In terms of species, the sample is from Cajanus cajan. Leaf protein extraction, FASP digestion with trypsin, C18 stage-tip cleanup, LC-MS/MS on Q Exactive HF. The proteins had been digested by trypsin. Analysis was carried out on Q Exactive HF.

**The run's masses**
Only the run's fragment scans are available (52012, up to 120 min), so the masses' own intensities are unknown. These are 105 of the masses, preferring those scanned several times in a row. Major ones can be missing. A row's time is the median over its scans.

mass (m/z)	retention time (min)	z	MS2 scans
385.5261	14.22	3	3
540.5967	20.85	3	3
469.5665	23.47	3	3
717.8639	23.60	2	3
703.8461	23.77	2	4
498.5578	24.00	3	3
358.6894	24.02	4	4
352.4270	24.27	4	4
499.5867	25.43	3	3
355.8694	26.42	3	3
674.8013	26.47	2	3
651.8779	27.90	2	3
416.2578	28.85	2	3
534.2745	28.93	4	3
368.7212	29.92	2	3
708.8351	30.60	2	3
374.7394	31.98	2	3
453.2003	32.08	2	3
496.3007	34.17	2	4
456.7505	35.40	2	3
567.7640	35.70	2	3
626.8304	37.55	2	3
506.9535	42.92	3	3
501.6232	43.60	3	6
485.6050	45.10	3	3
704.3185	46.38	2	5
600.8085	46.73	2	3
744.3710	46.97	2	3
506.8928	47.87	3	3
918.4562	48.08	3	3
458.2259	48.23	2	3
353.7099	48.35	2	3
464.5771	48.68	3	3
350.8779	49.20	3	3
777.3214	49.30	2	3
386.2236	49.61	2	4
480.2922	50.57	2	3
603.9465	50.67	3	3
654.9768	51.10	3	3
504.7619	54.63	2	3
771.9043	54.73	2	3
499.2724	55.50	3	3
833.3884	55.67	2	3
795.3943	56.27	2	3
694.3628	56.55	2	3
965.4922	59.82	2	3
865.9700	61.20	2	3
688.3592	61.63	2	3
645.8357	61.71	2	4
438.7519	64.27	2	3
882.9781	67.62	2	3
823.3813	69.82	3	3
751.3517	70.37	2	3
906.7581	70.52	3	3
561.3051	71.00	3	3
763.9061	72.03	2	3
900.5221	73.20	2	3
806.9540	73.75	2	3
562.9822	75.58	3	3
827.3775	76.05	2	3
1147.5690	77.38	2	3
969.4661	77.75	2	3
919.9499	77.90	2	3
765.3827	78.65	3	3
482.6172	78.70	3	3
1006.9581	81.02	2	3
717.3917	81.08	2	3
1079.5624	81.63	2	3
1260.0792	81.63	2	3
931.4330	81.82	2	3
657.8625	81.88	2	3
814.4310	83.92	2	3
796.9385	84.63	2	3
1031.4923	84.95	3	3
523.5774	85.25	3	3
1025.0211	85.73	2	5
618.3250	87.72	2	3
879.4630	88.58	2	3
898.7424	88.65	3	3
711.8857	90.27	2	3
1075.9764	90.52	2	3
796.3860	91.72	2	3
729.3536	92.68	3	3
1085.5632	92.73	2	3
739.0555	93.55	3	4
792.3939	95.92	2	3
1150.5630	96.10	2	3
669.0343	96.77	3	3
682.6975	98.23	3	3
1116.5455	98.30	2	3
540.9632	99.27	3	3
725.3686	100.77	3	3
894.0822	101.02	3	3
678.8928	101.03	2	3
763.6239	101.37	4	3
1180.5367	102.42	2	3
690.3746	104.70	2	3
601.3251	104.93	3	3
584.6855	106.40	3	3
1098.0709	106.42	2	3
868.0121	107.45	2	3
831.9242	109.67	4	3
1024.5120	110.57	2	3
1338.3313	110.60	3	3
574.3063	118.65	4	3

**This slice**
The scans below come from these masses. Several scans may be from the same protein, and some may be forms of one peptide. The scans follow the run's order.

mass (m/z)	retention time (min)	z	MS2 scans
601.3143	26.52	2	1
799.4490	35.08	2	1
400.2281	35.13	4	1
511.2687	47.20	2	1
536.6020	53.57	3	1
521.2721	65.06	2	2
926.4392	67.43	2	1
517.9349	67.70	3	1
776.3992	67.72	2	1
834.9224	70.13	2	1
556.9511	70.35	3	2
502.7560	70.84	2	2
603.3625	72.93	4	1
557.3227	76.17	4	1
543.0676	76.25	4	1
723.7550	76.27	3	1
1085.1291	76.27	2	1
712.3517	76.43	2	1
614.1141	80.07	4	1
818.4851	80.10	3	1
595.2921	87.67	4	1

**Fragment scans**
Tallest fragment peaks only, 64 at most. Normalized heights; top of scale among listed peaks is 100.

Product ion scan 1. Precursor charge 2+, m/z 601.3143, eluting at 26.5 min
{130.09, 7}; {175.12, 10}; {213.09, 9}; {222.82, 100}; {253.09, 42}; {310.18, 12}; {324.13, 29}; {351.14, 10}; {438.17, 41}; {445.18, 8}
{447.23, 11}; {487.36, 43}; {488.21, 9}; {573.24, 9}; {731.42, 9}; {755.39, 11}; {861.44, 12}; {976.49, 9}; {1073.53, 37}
Sequences that fit:
#1 KPDTALEHYK (confidence 99%)
Labelled peaks:
130.09,y1-NH3
310.18,y2
447.23,y3
755.39,b7
861.44,y7
976.49,y8
1073.53,y9

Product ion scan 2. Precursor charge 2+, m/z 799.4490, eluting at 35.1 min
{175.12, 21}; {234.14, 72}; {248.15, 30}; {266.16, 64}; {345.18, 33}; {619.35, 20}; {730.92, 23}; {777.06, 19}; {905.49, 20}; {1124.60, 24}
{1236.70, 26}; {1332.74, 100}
Sequences that fit:
#1 HKGKLETESLLQSK (confidence 90%)
Labelled peaks:
234.14,y2
248.15,b2-H2O
266.16,b2
345.18,y3-NH3
730.92,y13 2+
905.49,y8
1236.70,b11
1332.74,y12

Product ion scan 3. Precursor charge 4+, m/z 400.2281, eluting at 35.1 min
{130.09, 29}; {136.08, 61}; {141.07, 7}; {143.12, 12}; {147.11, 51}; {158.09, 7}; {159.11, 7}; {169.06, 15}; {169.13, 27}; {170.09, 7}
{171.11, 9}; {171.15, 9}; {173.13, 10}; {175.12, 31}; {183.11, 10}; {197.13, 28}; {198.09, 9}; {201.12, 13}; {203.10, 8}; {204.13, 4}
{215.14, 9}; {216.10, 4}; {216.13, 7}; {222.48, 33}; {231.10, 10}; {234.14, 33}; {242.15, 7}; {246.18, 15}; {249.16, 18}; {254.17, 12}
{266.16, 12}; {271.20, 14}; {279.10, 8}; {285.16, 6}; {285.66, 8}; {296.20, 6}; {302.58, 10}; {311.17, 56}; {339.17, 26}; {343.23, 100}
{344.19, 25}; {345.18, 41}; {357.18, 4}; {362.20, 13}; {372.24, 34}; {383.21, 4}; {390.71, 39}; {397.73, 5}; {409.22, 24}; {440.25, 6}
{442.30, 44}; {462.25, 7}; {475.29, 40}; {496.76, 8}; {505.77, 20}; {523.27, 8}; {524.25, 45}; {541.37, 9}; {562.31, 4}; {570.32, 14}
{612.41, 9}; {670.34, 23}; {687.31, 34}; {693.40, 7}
Sequences that fit:
#1 HKGKLETESLLQSK (confidence 99%)
Labelled peaks:
130.09,y1-NH3
147.11,y1
216.13,y2-H2O
234.14,y2
266.16,b2
344.19,y3-H2O
345.18,y3-NH3
362.20,y3
397.73,b7 2+
462.25,b8 2+
475.29,y4
496.76,b9-H2O 2+
505.77,b9 2+
562.31,b10 2+
693.40,b6

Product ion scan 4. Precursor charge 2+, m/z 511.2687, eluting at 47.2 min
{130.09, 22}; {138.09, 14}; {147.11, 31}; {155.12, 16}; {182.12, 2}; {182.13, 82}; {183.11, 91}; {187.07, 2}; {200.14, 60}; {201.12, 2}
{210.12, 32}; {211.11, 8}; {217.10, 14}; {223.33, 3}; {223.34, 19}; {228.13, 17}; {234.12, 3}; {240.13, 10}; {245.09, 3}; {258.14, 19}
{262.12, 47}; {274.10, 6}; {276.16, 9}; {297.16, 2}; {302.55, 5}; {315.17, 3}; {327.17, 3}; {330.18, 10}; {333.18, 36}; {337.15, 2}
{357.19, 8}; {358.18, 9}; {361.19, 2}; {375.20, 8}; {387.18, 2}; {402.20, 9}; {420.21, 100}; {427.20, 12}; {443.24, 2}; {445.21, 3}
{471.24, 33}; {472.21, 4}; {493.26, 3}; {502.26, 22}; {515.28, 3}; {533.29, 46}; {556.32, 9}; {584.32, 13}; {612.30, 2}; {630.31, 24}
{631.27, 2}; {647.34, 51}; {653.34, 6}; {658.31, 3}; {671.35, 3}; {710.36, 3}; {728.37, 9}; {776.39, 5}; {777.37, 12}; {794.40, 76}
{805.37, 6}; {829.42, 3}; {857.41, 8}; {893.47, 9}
Sequences that fit:
#1 QVFNISGEK (confidence 99%)
Labelled peaks:
130.09,y1-NH3
147.11,y1
183.11,internal IS-H2O
187.07,internal GE
200.14,a2
201.12,internal IS
210.12,b2-H2O
211.11,b2-NH3
228.13,b2
234.12,internal FN-CO
258.14,y2-H2O
262.12,internal FN
274.10,internal SGE
276.16,y2
315.17,y3-H2O
333.18,y3
357.19,b3-H2O
358.18,b3-NH3
361.19,internal VFN
375.20,b3
387.18,internal ISGE
402.20,y4-H2O
420.21,y4
471.24,b4-H2O
472.21,b4-NH3
502.26,precursor-H2O 2+
515.28,y5-H2O
533.29,y5
584.32,b5-H2O
630.31,y6-NH3
647.34,y6
671.35,b6-H2O
728.37,b7-H2O
776.39,y7-H2O
777.37,y7-NH3
794.40,y7
857.41,b8-H2O
893.47,y8

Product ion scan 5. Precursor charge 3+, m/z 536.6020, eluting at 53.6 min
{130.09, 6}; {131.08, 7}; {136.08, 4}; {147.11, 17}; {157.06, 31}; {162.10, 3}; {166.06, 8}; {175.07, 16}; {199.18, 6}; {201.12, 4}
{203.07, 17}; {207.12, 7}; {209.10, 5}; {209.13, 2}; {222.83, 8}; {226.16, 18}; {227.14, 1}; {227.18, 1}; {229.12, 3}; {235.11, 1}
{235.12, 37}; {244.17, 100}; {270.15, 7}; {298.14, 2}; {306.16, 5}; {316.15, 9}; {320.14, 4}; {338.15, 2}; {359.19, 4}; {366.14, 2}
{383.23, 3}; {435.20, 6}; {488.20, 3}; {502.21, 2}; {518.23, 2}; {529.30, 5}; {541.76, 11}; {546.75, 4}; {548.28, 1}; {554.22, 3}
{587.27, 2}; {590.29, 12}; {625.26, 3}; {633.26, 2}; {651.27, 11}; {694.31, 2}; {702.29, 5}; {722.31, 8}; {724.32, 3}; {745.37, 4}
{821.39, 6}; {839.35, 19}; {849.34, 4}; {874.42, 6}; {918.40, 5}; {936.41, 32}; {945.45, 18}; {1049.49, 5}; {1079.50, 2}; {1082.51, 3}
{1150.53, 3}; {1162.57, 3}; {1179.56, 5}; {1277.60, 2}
Sequences that fit:
#1 SDLLPHAETDAVDPK (confidence 99%)
Labelled peaks:
130.09,y1-NH3
147.11,y1
175.07,a2
199.18,internal LL-CO
201.12,internal DL-CO
203.07,b2
207.12,internal PH-CO
209.10,internal HA
226.16,y2-H2O
227.14,y2-NH3
227.18,internal LL
229.12,internal DL
235.12,internal PH
244.17,y2
298.14,b3-H2O
306.16,internal PHA
316.15,b3
320.14,internal HAE-H2O
338.15,internal HAE
359.19,y3
435.20,internal PHAE
529.30,y5
541.76,y10 2+
590.29,y11 2+
651.27,internal PHAETD
745.37,y7
874.42,y8
945.45,y9
1079.50,b10
1082.51,y10
1150.53,b11
1179.56,y11

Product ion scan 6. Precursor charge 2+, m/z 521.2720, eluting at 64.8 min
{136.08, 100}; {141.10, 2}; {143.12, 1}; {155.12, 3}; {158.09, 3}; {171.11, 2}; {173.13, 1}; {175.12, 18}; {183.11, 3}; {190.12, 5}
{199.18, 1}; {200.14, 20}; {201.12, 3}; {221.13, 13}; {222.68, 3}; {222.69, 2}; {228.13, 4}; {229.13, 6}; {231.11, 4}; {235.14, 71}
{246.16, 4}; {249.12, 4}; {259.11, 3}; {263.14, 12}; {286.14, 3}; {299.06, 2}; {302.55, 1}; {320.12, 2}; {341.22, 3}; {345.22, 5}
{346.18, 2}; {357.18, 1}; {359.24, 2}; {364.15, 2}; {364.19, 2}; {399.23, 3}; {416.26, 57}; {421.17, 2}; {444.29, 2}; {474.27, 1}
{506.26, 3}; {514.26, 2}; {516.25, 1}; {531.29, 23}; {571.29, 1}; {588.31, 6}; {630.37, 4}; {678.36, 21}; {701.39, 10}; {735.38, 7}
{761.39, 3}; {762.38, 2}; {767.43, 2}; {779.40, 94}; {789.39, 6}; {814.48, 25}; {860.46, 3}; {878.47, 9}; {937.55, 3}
Sequences that fit:
#1 YVTFDGLAR (confidence 99%)
Labelled peaks:
136.08,imm. Y
143.12,internal GL-CO
158.09,y1-NH3
171.11,internal GL
173.13,internal VT-CO
175.12,y1
183.11,internal VT-H2O
201.12,internal VT
221.13,internal TF-CO
229.13,y2-NH3
231.11,internal TF-H2O
235.14,a2
246.16,y2
249.12,internal TF
263.14,b2
286.14,internal DGL
320.12,internal FDG
346.18,b3-H2O
357.18,internal DGLA
359.24,y3
364.15,internal TFD
364.19,b3
399.23,y4-NH3
416.26,y4
421.17,internal TFDG
514.26,y5-NH3
531.29,y5
678.36,y6
761.39,y7-H2O
762.38,y7-NH3
779.40,y7
860.46,y8-H2O
878.47,y8
Probably mixed in: NILLNEGIR, 2+, precursor 521.31. Ions: b2 228.13, b3 341.22, y3 345.22, y4 474.27, y5 588.31, y6 701.39, y7 814.48

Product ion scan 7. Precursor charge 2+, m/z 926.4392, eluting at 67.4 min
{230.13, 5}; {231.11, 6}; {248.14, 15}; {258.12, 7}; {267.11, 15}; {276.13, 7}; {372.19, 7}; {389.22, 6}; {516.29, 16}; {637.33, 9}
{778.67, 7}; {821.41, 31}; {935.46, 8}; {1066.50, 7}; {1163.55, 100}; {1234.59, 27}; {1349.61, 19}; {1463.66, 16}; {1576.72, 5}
Sequences that fit:
#1 QFLNDAPMNPSPTTYR (confidence 99%)
Labelled peaks:
248.14,a2
258.12,b2-H2O
276.13,b2
372.19,b3-NH3
389.22,b3
637.33,y5
821.41,y7
935.46,y8
1066.50,y9
1163.55,y10
1234.59,y11
1349.61,y12
1463.66,y13

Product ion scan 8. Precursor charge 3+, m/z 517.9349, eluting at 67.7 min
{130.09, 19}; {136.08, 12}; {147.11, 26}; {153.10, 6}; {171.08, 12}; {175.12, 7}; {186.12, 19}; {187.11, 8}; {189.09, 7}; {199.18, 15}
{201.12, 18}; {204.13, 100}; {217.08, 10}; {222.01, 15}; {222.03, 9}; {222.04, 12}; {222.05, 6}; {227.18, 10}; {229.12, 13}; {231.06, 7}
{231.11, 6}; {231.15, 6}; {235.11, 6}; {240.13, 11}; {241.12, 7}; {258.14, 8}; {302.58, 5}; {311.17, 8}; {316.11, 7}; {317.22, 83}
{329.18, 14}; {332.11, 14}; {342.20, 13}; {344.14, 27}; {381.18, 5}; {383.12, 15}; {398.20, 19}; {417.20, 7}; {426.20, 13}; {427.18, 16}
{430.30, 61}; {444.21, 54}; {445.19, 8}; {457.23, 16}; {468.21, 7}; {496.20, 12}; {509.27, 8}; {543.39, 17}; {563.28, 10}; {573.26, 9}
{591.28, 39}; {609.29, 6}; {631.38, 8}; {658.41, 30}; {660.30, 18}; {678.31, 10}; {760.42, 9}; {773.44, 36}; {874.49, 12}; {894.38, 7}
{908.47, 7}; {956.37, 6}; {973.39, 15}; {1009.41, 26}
Sequences that fit:
#1 KEADFSTDDIILGK (confidence 99%)
Labelled peaks:
130.09,y1-NH3
147.11,y1
171.08,internal ST-H2O
186.12,y2-H2O
187.11,y2-NH3
189.09,internal ST
199.18,internal II-CO
201.12,internal DI-CO
204.13,y2
217.08,internal TD
227.18,internal II
229.12,internal DI
231.06,internal DD
235.11,internal FS
240.13,b2-H2O
241.12,b2-NH3
258.14,b2
311.17,b3-H2O
316.11,internal EAD
317.22,y3
329.18,b3
332.11,internal TDD
342.20,internal DII
344.14,internal DDI
381.18,b7-H2O 2+
426.20,b4-H2O
427.18,b4-NH3
430.30,y4
444.21,b4
445.19,internal TDDI
457.23,internal DDII
496.20,b9-H2O 2+
543.39,y5
563.28,a5
573.26,b5-H2O
591.28,b5
609.29,b11-H2O 2+
658.41,y6
660.30,b6-H2O
678.31,b6
773.44,y7
874.49,y8
894.38,b8
1009.41,b9

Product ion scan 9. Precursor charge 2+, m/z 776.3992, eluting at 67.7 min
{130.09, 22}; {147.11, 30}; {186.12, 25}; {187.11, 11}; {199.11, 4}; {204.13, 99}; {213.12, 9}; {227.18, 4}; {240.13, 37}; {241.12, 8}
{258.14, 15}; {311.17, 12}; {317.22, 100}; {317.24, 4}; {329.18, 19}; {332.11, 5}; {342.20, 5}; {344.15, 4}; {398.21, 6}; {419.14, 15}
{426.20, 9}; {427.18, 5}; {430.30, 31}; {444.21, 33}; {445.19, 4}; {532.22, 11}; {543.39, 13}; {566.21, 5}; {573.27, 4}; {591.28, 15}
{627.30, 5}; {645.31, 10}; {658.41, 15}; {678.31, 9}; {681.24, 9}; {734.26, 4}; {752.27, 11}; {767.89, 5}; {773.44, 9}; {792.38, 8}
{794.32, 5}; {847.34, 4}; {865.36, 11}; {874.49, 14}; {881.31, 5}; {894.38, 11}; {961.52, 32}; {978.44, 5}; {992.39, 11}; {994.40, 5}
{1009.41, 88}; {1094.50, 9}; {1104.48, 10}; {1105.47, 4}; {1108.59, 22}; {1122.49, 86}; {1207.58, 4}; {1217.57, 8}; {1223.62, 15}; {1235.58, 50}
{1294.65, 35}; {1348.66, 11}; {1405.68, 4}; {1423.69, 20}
Same neutral mass as scan 8, in a different charge state and at about the same time. Recurring here: that scan's y1, y2, y3, y4, y5, y6, y7 and y8.
Sequences that fit:
#1 KEADFSTDDIILGK (confidence 99%)
Labelled peaks:
130.09,y1-NH3
147.11,y1
186.12,y2-H2O
187.11,y2-NH3
204.13,y2
227.18,internal II
240.13,b2-H2O
241.12,b2-NH3
258.14,b2
311.17,b3-H2O
317.22,y3
329.18,b3
332.11,internal TDD
342.20,internal DII
344.15,internal DDI
419.14,internal STDD
426.20,b4-H2O
427.18,b4-NH3
430.30,y4
444.21,b4
445.19,internal TDDI
543.39,y5
573.27,b5-H2O
591.28,b5
658.41,y6
678.31,b6
767.89,precursor-NH3 2+
773.44,y7
874.49,y8
894.38,b8
961.52,y9
992.39,b9-NH3
1009.41,b9
1094.50,a10
1104.48,b10-H2O
1105.47,b10-NH3
1108.59,y10
1122.49,b10
1207.58,a11
1217.57,b11-H2O
1223.62,y11
1235.58,b11
1294.65,y12
1348.66,b12
1405.68,b13
1423.69,y13

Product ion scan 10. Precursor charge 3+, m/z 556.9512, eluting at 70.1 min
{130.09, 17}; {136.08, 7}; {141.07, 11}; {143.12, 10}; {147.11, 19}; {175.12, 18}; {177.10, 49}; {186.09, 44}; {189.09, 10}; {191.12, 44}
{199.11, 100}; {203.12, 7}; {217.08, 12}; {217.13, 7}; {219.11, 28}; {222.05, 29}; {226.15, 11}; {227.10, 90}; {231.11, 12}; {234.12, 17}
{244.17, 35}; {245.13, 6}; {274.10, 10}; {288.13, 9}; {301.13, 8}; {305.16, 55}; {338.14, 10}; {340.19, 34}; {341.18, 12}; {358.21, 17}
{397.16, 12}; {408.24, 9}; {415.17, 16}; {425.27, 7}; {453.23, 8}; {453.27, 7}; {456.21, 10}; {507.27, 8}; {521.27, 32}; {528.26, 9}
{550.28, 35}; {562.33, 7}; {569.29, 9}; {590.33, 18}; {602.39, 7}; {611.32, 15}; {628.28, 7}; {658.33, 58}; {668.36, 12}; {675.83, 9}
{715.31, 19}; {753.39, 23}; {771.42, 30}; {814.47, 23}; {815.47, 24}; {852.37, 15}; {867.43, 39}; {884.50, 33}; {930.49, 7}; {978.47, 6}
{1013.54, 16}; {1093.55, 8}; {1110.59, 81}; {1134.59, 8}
Sequences that fit:
#1 AGGFPEPELIHYNPK (confidence 99%)
Labelled peaks:
130.09,y1-NH3
136.08,imm. Y
147.11,y1
186.09,b3
226.15,y2-H2O
244.17,y2
340.19,internal PEL
341.18,y3-NH3
358.21,y3
415.17,internal HYN
453.27,internal PELI
507.27,y8 2+
521.27,y4
528.26,internal IHYN
590.33,internal PELIH
611.32,y10-H2O 2+
658.33,y5
753.39,internal PELIHY
771.42,y6
884.50,y7
1013.54,y8
1110.59,y9

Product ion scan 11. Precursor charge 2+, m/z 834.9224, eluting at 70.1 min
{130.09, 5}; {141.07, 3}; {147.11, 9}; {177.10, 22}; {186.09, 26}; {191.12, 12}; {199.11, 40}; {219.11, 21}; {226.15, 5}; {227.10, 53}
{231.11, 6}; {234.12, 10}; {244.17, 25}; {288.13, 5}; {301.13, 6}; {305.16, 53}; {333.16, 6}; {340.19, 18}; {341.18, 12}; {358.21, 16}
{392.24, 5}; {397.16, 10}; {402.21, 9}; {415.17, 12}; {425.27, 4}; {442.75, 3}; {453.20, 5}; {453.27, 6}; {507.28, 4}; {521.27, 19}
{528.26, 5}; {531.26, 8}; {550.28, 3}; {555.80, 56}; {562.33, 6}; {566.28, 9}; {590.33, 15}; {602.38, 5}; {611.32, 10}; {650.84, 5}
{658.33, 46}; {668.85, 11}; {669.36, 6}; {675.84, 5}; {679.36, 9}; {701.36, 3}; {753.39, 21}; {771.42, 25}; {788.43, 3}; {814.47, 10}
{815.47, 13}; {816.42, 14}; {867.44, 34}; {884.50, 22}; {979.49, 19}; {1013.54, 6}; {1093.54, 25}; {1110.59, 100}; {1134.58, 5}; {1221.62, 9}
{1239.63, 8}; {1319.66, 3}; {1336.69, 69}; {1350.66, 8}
Same neutral mass as scan 10, in a different charge state and at about the same time. Recurring here: that scan's y3, y4, y5, y6, y7, y8, y8 2+ and y9.
Sequences that fit:
#1 AGGFPEPELIHYNPK (confidence 99%)
Labelled peaks:
130.09,y1-NH3
147.11,y1
186.09,b3
199.11,internal PE-CO
226.15,y2-H2O
227.10,internal PE
244.17,y2
301.13,internal HY
305.16,a4
333.16,b4
340.19,internal PEL
341.18,y3-NH3
358.21,y3
415.17,internal HYN
442.75,y7 2+
453.20,internal PEPE
453.27,internal PELI
507.28,y8 2+
521.27,y4
528.26,internal IHYN
555.80,y9 2+
566.28,internal PEPEL
590.33,internal PELIH
611.32,y10-H2O 2+
658.33,y5
668.85,y11 2+
679.36,internal PEPELI
753.39,internal PELIHY
771.42,y6
884.50,y7
1013.54,y8
1110.59,y9
1221.62,y10-H2O
1239.63,y10
1319.66,y11-NH3
1336.69,y11

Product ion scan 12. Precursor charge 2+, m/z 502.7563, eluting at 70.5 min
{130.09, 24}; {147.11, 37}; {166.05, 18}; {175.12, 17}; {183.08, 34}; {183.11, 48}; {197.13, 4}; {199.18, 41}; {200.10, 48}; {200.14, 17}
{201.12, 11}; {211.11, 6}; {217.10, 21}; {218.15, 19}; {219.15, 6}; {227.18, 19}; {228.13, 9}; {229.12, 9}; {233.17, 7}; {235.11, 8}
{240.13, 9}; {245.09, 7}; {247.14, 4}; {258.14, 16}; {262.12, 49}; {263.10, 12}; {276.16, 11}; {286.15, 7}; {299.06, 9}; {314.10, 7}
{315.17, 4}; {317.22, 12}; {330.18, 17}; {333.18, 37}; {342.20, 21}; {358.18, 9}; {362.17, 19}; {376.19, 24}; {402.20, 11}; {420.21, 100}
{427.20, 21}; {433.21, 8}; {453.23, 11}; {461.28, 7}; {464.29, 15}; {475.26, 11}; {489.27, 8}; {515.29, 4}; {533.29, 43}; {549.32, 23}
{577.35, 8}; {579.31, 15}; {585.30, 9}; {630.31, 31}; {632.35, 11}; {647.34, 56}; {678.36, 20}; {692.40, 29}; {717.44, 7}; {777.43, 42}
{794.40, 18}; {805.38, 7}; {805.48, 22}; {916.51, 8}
Relative to scan 4, this peptide measures about 17.02 Da lighter. Recurring here: that scan's y1, y2, y3, y4, y5, y6 and y7. Moved by the same mass: scan 4's b2 to 211.11, b3 to 358.18.
Sequences that fit:
#1 [Gln->pyro-Glu]-QVFNISGEK (confidence 99%)
Labelled peaks:
130.09,y1-NH3
147.11,y1
183.11,a2
211.11,b2
258.14,y2-H2O
276.16,y2
315.17,y3-H2O
330.18,a3
333.18,y3
358.18,b3
402.20,y4-H2O
420.21,y4
515.29,y5-H2O
533.29,y5
585.30,b5
630.31,y6-NH3
647.34,y6
794.40,y7

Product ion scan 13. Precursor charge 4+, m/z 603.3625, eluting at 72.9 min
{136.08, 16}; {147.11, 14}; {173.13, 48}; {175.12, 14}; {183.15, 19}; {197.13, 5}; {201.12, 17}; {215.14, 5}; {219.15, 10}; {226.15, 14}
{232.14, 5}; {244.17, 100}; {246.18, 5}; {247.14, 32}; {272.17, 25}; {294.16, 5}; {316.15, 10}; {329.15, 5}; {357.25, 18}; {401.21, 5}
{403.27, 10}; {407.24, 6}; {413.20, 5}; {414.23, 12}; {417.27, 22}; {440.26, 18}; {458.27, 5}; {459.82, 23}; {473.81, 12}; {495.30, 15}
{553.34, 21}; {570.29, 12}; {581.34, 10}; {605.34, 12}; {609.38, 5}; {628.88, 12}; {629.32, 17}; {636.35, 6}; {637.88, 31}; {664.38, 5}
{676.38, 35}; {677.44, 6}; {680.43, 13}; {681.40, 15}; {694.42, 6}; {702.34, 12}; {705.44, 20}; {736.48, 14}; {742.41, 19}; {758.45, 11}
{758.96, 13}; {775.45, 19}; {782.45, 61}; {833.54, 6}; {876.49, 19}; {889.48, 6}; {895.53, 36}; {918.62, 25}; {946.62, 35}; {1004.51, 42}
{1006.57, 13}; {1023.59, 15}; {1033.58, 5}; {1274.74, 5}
Sequences that fit:
#1 LKAGRPIPIPSSGLQITQLGHVK (confidence 99%)
Labelled peaks:
147.11,y1
246.18,y2
294.16,internal GHV
329.15,internal PSSG
407.24,internal LGHV
417.27,b8 2+
440.26,y4
473.81,b9 2+
553.34,y5
570.29,internal PSSGLQ
609.38,b12 2+
628.88,b13-H2O 2+
637.88,b13 2+
664.38,y6-NH3
681.40,y6
694.42,b14 2+
736.48,b7
758.45,b15 2+
758.96,b15 2+ iso1
782.45,y7
833.54,b8
895.53,y8
918.62,a9
946.62,b9
1006.57,y9-NH3
1023.59,y9

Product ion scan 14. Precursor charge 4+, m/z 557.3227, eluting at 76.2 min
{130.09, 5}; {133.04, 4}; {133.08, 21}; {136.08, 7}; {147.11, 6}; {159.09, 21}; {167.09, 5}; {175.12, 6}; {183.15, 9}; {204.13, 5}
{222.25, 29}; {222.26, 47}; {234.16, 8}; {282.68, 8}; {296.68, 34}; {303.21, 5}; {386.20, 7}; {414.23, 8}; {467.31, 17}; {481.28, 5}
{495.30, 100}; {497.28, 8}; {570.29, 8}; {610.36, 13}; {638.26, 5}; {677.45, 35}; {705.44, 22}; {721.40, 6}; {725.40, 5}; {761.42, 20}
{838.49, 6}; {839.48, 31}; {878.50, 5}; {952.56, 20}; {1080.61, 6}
Sequences that fit:
#1 AGRPIPIPSSGLQITQLGH[Carbamidomethyl]VK (confidence 35%)
Labelled peaks:
130.09,y1-NH3
147.11,y1
296.68,b6 2+
386.20,internal SGLQ
467.31,a5
495.30,b5
497.28,y4
570.29,internal PSSGLQ
610.36,y5
677.45,a7
705.44,b7
721.40,y6-NH3
761.42,y14 2+
839.48,y7
952.56,y8
1080.61,y9

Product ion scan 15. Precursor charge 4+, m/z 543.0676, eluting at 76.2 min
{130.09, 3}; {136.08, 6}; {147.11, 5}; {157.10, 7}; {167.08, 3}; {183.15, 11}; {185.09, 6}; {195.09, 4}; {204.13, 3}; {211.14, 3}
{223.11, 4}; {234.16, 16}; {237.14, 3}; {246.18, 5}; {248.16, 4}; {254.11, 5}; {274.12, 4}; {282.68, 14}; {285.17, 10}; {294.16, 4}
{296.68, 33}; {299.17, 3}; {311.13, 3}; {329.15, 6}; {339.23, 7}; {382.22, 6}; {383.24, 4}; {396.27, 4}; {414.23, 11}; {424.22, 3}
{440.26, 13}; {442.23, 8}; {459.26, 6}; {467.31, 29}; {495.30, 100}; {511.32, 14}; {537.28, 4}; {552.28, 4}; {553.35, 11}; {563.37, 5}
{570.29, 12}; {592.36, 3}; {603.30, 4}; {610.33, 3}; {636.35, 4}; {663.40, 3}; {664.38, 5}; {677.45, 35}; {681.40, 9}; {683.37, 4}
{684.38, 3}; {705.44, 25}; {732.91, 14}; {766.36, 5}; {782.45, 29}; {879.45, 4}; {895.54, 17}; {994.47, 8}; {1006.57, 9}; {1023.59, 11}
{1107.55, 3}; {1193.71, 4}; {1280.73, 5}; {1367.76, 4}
Against scan 13, this peptide measures about 241.18 Da lighter. Shared peaks include that scan's y1, y2, y4, y5, y6, y7, y8 and y9. Moved by the same mass, divided by the ion's charge: scan 13's b7 to 495.30 (b5 here), b8 to 592.36 (b6 here), b8 2+ to 296.68 (b6 2+ here), b9 to 705.44 (b7 here).
Sequences that fit:
#1 AGRPIPIPSSGLQITQLGHVK (confidence 99%)
Labelled peaks:
130.09,y1-NH3
147.11,y1
157.10,internal PS-CO
167.08,internal PS-H2O
183.15,internal PI-CO
185.09,internal PS
195.09,internal GH
211.14,internal PI
237.14,internal HV
246.18,y2
248.16,b5 2+
285.17,b3
294.16,internal GHV
296.68,b6 2+
299.17,internal GLQ
329.15,internal PSSG
382.22,b4
383.24,y3
440.26,y4
442.23,internal PSSGL
467.31,a5
495.30,b5
553.35,y5
570.29,internal PSSGLQ
592.36,b6
664.38,y6-NH3
677.45,a7
681.40,y6
684.38,y13 2+
705.44,b7
732.91,y14 2+
782.45,y7
895.54,y8
1006.57,y9-NH3
1023.59,y9
1193.71,y11
1280.73,y12
1367.76,y13

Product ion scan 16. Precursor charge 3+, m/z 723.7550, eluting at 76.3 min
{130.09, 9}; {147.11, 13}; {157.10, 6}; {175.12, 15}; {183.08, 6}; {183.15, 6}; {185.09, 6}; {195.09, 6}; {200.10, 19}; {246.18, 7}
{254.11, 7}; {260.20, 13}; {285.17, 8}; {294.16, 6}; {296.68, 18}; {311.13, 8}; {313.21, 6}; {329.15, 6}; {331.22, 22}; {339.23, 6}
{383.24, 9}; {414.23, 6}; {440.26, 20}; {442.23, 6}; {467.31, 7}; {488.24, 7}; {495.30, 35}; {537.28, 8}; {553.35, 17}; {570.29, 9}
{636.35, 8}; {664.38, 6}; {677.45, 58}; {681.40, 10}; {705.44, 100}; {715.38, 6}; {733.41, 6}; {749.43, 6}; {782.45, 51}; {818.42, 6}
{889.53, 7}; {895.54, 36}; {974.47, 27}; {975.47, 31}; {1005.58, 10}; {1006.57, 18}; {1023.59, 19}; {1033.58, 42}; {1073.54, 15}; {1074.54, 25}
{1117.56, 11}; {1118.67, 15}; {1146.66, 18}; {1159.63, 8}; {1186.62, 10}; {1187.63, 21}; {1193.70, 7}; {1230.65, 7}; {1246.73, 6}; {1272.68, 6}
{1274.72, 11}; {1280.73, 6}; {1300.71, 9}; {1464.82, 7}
The same neutral mass as scan 15, in a different charge state and at about the same time. Recurring here: scan 15's y4, y5, y6, y7, y8, y9, y11 and y12.
Sequences that fit:
#1 AGRPIPIPSSGLQITQLGHVK (confidence 99%)
Labelled peaks:
130.09,y1-NH3
147.11,y1
157.10,internal PS-CO
185.09,internal PS
195.09,internal GH
246.18,y2
285.17,b3
294.16,internal GHV
296.68,b6 2+
329.15,internal PSSG
383.24,y3
440.26,y4
442.23,internal PSSGL
467.31,a5
495.30,b5
553.35,y5
570.29,internal PSSGLQ
664.38,y6-NH3
677.45,a7
681.40,y6
705.44,b7
782.45,y7
889.53,b9
895.54,y8
1005.58,y9-H2O
1006.57,y9-NH3
1023.59,y9
1033.58,b11
1118.67,y10-H2O
1146.66,b12
1193.70,y11
1246.73,a13
1274.72,b13
1280.73,y12
1464.82,y14

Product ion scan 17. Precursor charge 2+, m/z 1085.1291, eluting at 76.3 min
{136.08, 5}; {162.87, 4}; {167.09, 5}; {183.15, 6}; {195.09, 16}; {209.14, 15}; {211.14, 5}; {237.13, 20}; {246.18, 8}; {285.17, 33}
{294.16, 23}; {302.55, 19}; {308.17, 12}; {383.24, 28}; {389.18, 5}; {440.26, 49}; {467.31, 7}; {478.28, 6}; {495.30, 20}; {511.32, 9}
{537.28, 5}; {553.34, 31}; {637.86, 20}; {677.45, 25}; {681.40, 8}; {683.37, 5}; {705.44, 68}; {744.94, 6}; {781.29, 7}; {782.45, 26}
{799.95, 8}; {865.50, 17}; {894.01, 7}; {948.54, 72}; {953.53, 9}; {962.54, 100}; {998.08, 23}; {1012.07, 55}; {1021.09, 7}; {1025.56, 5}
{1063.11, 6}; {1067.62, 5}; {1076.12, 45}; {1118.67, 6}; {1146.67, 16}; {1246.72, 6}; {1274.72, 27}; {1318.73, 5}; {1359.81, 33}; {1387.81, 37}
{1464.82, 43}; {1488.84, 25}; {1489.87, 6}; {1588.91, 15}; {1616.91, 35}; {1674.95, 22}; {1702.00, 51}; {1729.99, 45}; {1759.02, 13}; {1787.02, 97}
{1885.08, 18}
Same neutral mass as scan 16, at another charge and at about the same time. Recurring here: scan 16's b13, y2, y3, y4, y5, y6, y7 and y14.
Sequences that fit:
#1 AGRPIPIPSSGLQITQLGHVK (confidence 99%)
Labelled peaks:
167.09,internal GH-CO
183.15,internal PI-CO
195.09,internal GH
209.14,internal HV-CO
211.14,internal PI
237.13,internal HV
246.18,y2
285.17,b3
294.16,internal GHV
308.17,internal LGH
383.24,y3
440.26,y4
467.31,a5
478.28,b5-NH3
495.30,b5
553.34,y5
637.86,b13 2+
677.45,a7
681.40,y6
705.44,b7
744.94,b15 2+
782.45,y7
799.95,b16-H2O 2+
865.50,b17 2+
894.01,b18 2+
953.53,b19-H2O 2+
962.54,b19 2+
1012.07,b20 2+
1076.12,precursor-H2O 2+
1118.67,y10-H2O
1146.67,b12
1246.72,a13
1274.72,b13
1359.81,a14
1387.81,b14
1464.82,y14
1488.84,b15
1588.91,a16
1616.91,b16
1674.95,y16
1702.00,a17
1729.99,b17
1759.02,a18
1787.02,b18
1885.08,y18

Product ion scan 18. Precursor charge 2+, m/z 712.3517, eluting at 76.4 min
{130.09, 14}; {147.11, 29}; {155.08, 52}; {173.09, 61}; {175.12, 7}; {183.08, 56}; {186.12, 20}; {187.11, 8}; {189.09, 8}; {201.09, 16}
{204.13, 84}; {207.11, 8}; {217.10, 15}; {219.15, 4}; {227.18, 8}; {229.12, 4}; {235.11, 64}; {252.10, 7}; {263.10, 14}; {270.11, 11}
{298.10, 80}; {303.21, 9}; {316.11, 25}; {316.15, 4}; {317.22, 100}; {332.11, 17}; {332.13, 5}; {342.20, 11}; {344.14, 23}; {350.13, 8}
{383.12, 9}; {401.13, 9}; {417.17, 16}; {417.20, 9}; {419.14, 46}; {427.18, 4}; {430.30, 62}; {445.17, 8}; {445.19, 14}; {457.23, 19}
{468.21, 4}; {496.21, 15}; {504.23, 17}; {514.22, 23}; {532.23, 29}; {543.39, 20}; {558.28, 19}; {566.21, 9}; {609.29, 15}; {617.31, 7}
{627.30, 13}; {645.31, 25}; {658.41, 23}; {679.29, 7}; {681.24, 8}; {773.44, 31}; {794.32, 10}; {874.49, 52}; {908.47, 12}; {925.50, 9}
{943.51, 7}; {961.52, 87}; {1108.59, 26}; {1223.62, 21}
Compared with scan 8, this peptide measures about 128.09 Da lighter. The peaks in common include scan 8's y1, y2, y3, y4, y5, y6, y7 and y8. Shifted by that mass: scan 8's b3 to 201.09 (b2 here), b4 to 316.11 (b3 here).
Sequences that fit:
#1 EADFSTDDIILGK (confidence 99%)
Labelled peaks:
130.09,y1-NH3
147.11,y1
173.09,a2
183.08,b2-H2O
186.12,y2-H2O
187.11,y2-NH3
189.09,internal ST
201.09,b2
204.13,y2
207.11,internal FS-CO
217.10,internal FS-H2O
227.18,internal II
229.12,internal DI
235.11,internal FS
263.10,internal DF
298.10,b3-H2O
316.11,b3
317.22,y3
332.13,internal DFS-H2O
342.20,internal DII
344.14,internal DDI
350.13,internal DFS
419.14,internal STDD
430.30,y4
445.17,b4-H2O
445.19,internal TDDI
457.23,internal DDII
543.39,y5
658.41,y6
773.44,y7
874.49,y8
943.51,y9-H2O
961.52,y9
1108.59,y10
1223.62,y11

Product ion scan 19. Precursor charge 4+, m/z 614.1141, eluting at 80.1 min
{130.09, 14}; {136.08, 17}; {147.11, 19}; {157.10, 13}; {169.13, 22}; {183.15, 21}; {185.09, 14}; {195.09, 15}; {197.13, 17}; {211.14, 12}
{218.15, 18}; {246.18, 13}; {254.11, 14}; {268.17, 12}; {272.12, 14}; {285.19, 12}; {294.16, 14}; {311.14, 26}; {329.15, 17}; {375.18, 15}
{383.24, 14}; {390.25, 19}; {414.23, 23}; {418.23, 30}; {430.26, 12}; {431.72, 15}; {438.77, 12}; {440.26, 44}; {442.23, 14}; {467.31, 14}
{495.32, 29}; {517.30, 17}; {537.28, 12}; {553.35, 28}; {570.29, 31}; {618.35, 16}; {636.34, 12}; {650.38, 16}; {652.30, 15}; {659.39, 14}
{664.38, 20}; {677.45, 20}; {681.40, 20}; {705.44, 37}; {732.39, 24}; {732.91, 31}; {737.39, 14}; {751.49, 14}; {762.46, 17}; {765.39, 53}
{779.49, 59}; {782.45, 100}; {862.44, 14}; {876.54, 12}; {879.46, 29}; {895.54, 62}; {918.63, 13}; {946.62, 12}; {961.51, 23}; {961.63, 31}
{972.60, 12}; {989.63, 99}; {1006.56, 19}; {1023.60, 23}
Against scan 13, this peptide measures about 43.01 Da heavier. The peaks in common include scan 13's y1, y2, y4, y5, y6, y7, y8 and y9. Shifted by that mass, divided by the ion's charge: that scan's b7 to 779.49, b8 to 876.54, b8 2+ to 438.77, b9 to 989.63, b9 2+ to 495.32.
Sequences that fit:
#1 LK[Carbamyl]AGRPIPIPSSGLQITQLGHVK (confidence 60%)
#2 [Carbamyl]-LKAGRPIPIPSSGLQITQLGHVK (confidence 30%)
Positional isomers that this scan does not fully resolve.
Labelled peaks, assuming the first:
130.09,y1-NH3
147.11,y1
157.10,internal PS-CO
183.15,internal PI-CO
185.09,internal PS
195.09,internal GH
211.14,internal PI
246.18,y2
254.11,internal PSS-H2O
268.17,b2-NH3
272.12,internal PSS
285.19,b2
294.16,internal GHV
329.15,internal PSSG
383.24,y3
390.25,b7 2+
430.26,b8-NH3 2+
438.77,b8 2+
440.26,y4
442.23,internal PSSGL
495.32,b9 2+
553.35,y5
570.29,internal PSSGLQ
650.38,b13-H2O 2+
659.39,b13 2+
664.38,y6-NH3
681.40,y6
732.91,y14 2+
751.49,a7
762.46,b7-NH3
779.49,b7
782.45,y7
876.54,b8
895.54,y8
961.63,a9
972.60,b9-NH3
989.63,b9
1006.56,y9-NH3
1023.60,y9

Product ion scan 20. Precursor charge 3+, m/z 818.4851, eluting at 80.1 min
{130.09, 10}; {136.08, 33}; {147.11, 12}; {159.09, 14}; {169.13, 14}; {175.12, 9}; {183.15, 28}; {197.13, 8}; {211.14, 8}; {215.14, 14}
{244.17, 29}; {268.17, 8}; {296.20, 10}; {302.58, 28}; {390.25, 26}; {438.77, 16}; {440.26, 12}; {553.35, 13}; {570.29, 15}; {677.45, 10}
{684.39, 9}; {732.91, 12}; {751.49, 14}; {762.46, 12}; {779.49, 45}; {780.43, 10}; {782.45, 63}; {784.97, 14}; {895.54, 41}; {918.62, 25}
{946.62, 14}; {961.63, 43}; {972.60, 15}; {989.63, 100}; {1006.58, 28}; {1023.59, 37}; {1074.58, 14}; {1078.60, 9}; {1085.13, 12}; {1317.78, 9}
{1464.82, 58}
Compared with scan 13, the neutral mass is about 43.01 Da heavier. Recurring here: that scan's y1, y4, y5, y7, y8 and y9. Moved by the same mass, divided by the ion's charge: that scan's b7 to 779.49, b8 2+ to 438.77, b9 to 989.63.
Sequences that fit:
#1 [Carbamyl]-LKAGRPIPIPSSGLQITQLGHVK (confidence 55%)
#2 LK[Carbamyl]AGRPIPIPSSGLQITQLGHVK (confidence 35%)
Positional isomers that this scan does not fully resolve.
Labelled peaks, assuming the first:
130.09,y1-NH3
147.11,y1
183.15,internal PI-CO
197.13,internal IT-H2O
211.14,internal PI
215.14,internal IT
268.17,b2-NH3
390.25,b7 2+
438.77,b8 2+
440.26,y4
553.35,y5
570.29,internal PSSGLQ
684.39,y13 2+
732.91,y14 2+
751.49,a7
762.46,b7-NH3
779.49,b7
782.45,y7
895.54,y8
961.63,a9
972.60,b9-NH3
989.63,b9
1006.58,y9-NH3
1023.59,y9
1085.13,y21 2+
1464.82,y14

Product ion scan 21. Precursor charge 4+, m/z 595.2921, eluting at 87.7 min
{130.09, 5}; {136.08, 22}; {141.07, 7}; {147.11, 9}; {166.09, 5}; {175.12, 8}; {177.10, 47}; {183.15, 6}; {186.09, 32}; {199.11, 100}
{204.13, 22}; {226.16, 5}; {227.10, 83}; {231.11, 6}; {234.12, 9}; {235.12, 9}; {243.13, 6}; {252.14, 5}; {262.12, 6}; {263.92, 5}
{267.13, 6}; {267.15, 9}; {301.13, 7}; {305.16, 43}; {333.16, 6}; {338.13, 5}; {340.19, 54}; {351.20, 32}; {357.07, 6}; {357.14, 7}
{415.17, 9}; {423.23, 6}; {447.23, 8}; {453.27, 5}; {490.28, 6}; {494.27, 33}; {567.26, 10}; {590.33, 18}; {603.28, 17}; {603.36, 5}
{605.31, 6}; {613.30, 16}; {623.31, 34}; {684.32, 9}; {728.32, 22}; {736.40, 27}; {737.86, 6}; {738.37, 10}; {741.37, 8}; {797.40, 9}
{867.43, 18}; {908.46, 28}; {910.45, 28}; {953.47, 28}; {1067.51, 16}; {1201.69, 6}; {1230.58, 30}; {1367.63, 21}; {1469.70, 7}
Relative to scan 10, this peptide measures about 709.31 Da heavier. The peaks in common include scan 10's b3 and y1. Shifted by that mass: scan 10's y2 to 953.47 (y8 here), y3 to 1067.51 (y9 here), y4 to 1230.58 (y10 here), y5 to 1367.63 (y11 here).
Sequences that fit:
#1 AGGFPEPELIHYNPKDFDFGK (confidence 99%)
Labelled peaks:
130.09,y1-NH3
136.08,imm. Y
147.11,y1
186.09,b3
204.13,y2
262.12,internal GGF
305.16,a4
333.16,b4
340.19,internal PEL
351.20,y3
415.17,internal HYN
453.27,internal PELI
590.33,internal PELIH
603.28,internal PKDFD
613.30,y5
684.32,y11 2+
728.32,y6
797.40,y13 2+
910.45,y15 2+
953.47,y8
1067.51,y9
1230.58,y10
1367.63,y11

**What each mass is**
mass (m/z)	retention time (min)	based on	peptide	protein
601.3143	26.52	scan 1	KPDTALEHYK	Pentatricopeptide repeat-containing protein At3g49240 family (A0A151RZQ2)
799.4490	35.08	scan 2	HKGKLETESLLQSK	NAD-dependent epimerase/dehydratase domain-containing protein (A0A151TWC4)
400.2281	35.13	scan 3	HKGKLETESLLQSK	NAD-dependent epimerase/dehydratase domain-containing protein (A0A151TWC4)
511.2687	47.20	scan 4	QVFNISGEK	NAD-dependent epimerase/dehydratase domain-containing protein (A0A151TWC4)
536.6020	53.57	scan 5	SDLLPHAETDAVDPK	NAD-dependent epimerase/dehydratase domain-containing protein (A0A151TWC4)
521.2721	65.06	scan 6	YVTFDGLAR	NAD-dependent epimerase/dehydratase domain-containing protein (A0A151TWC4)
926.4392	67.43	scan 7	QFLNDAPMNPSPTTYR	Pentatricopeptide repeat-containing protein At3g49240 family (A0A151RZQ2)
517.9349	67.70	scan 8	KEADFSTDDIILGK	NAD-dependent epimerase/dehydratase domain-containing protein (A0A151TWC4)
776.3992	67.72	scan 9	KEADFSTDDIILGK	NAD-dependent epimerase/dehydratase domain-containing protein (A0A151TWC4)
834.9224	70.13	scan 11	AGGFPEPELIHYNPK	NAD-dependent epimerase/dehydratase domain-containing protein (A0A151TWC4)
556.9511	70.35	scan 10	AGGFPEPELIHYNPK	NAD-dependent epimerase/dehydratase domain-containing protein (A0A151TWC4)
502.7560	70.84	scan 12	[Gln->pyro-Glu]-QVFNISGEK	NAD-dependent epimerase/dehydratase domain-containing protein (A0A151TWC4)
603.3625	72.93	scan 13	LKAGRPIPIPSSGLQITQLGHVK	NAD-dependent epimerase/dehydratase domain-containing protein (A0A151TWC4)
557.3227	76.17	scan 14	AGRPIPIPSSGLQITQLGH[Carbamidomethyl]VK (only a guess)	NAD-dependent epimerase/dehydratase domain-containing protein (A0A151TWC4), if the peptide is right
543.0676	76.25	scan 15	AGRPIPIPSSGLQITQLGHVK	NAD-dependent epimerase/dehydratase domain-containing protein (A0A151TWC4)
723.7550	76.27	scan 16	AGRPIPIPSSGLQITQLGHVK	NAD-dependent epimerase/dehydratase domain-containing protein (A0A151TWC4)
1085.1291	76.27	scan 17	AGRPIPIPSSGLQITQLGHVK	NAD-dependent epimerase/dehydratase domain-containing protein (A0A151TWC4)
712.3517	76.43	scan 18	EADFSTDDIILGK	NAD-dependent epimerase/dehydratase domain-containing protein (A0A151TWC4)
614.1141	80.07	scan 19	LK[Carbamyl]AGRPIPIPSSGLQITQLGHVK (site uncertain)	NAD-dependent epimerase/dehydratase domain-containing protein (A0A151TWC4)
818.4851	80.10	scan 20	[Carbamyl]-LKAGRPIPIPSSGLQITQLGHVK (site uncertain)	NAD-dependent epimerase/dehydratase domain-containing protein (A0A151TWC4)
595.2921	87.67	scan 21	AGGFPEPELIHYNPKDFDFGK	NAD-dependent epimerase/dehydratase domain-containing protein (A0A151TWC4)

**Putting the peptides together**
- Scans 1 and 7: 2 peptides of Pentatricopeptide repeat-containing protein At3g49240 family (KK1_030311, A0A151RZQ2). These scans cover residues 158-183 of its 607 residues.
- Scans 2, 3, 4, 5, 6, 8, 9, 10, 11, 12, 13, 15, 16, 17, 18, 19, 20 and 21: 10 peptides of NAD-dependent epimerase/dehydratase domain-containing protein (KK1_010573, A0A151TWC4). These scans cover residues 171-185, 188-201, 230-252, 270-287, 292-312 and 361-374 of its 379 residues. Scan 14 may belong here too.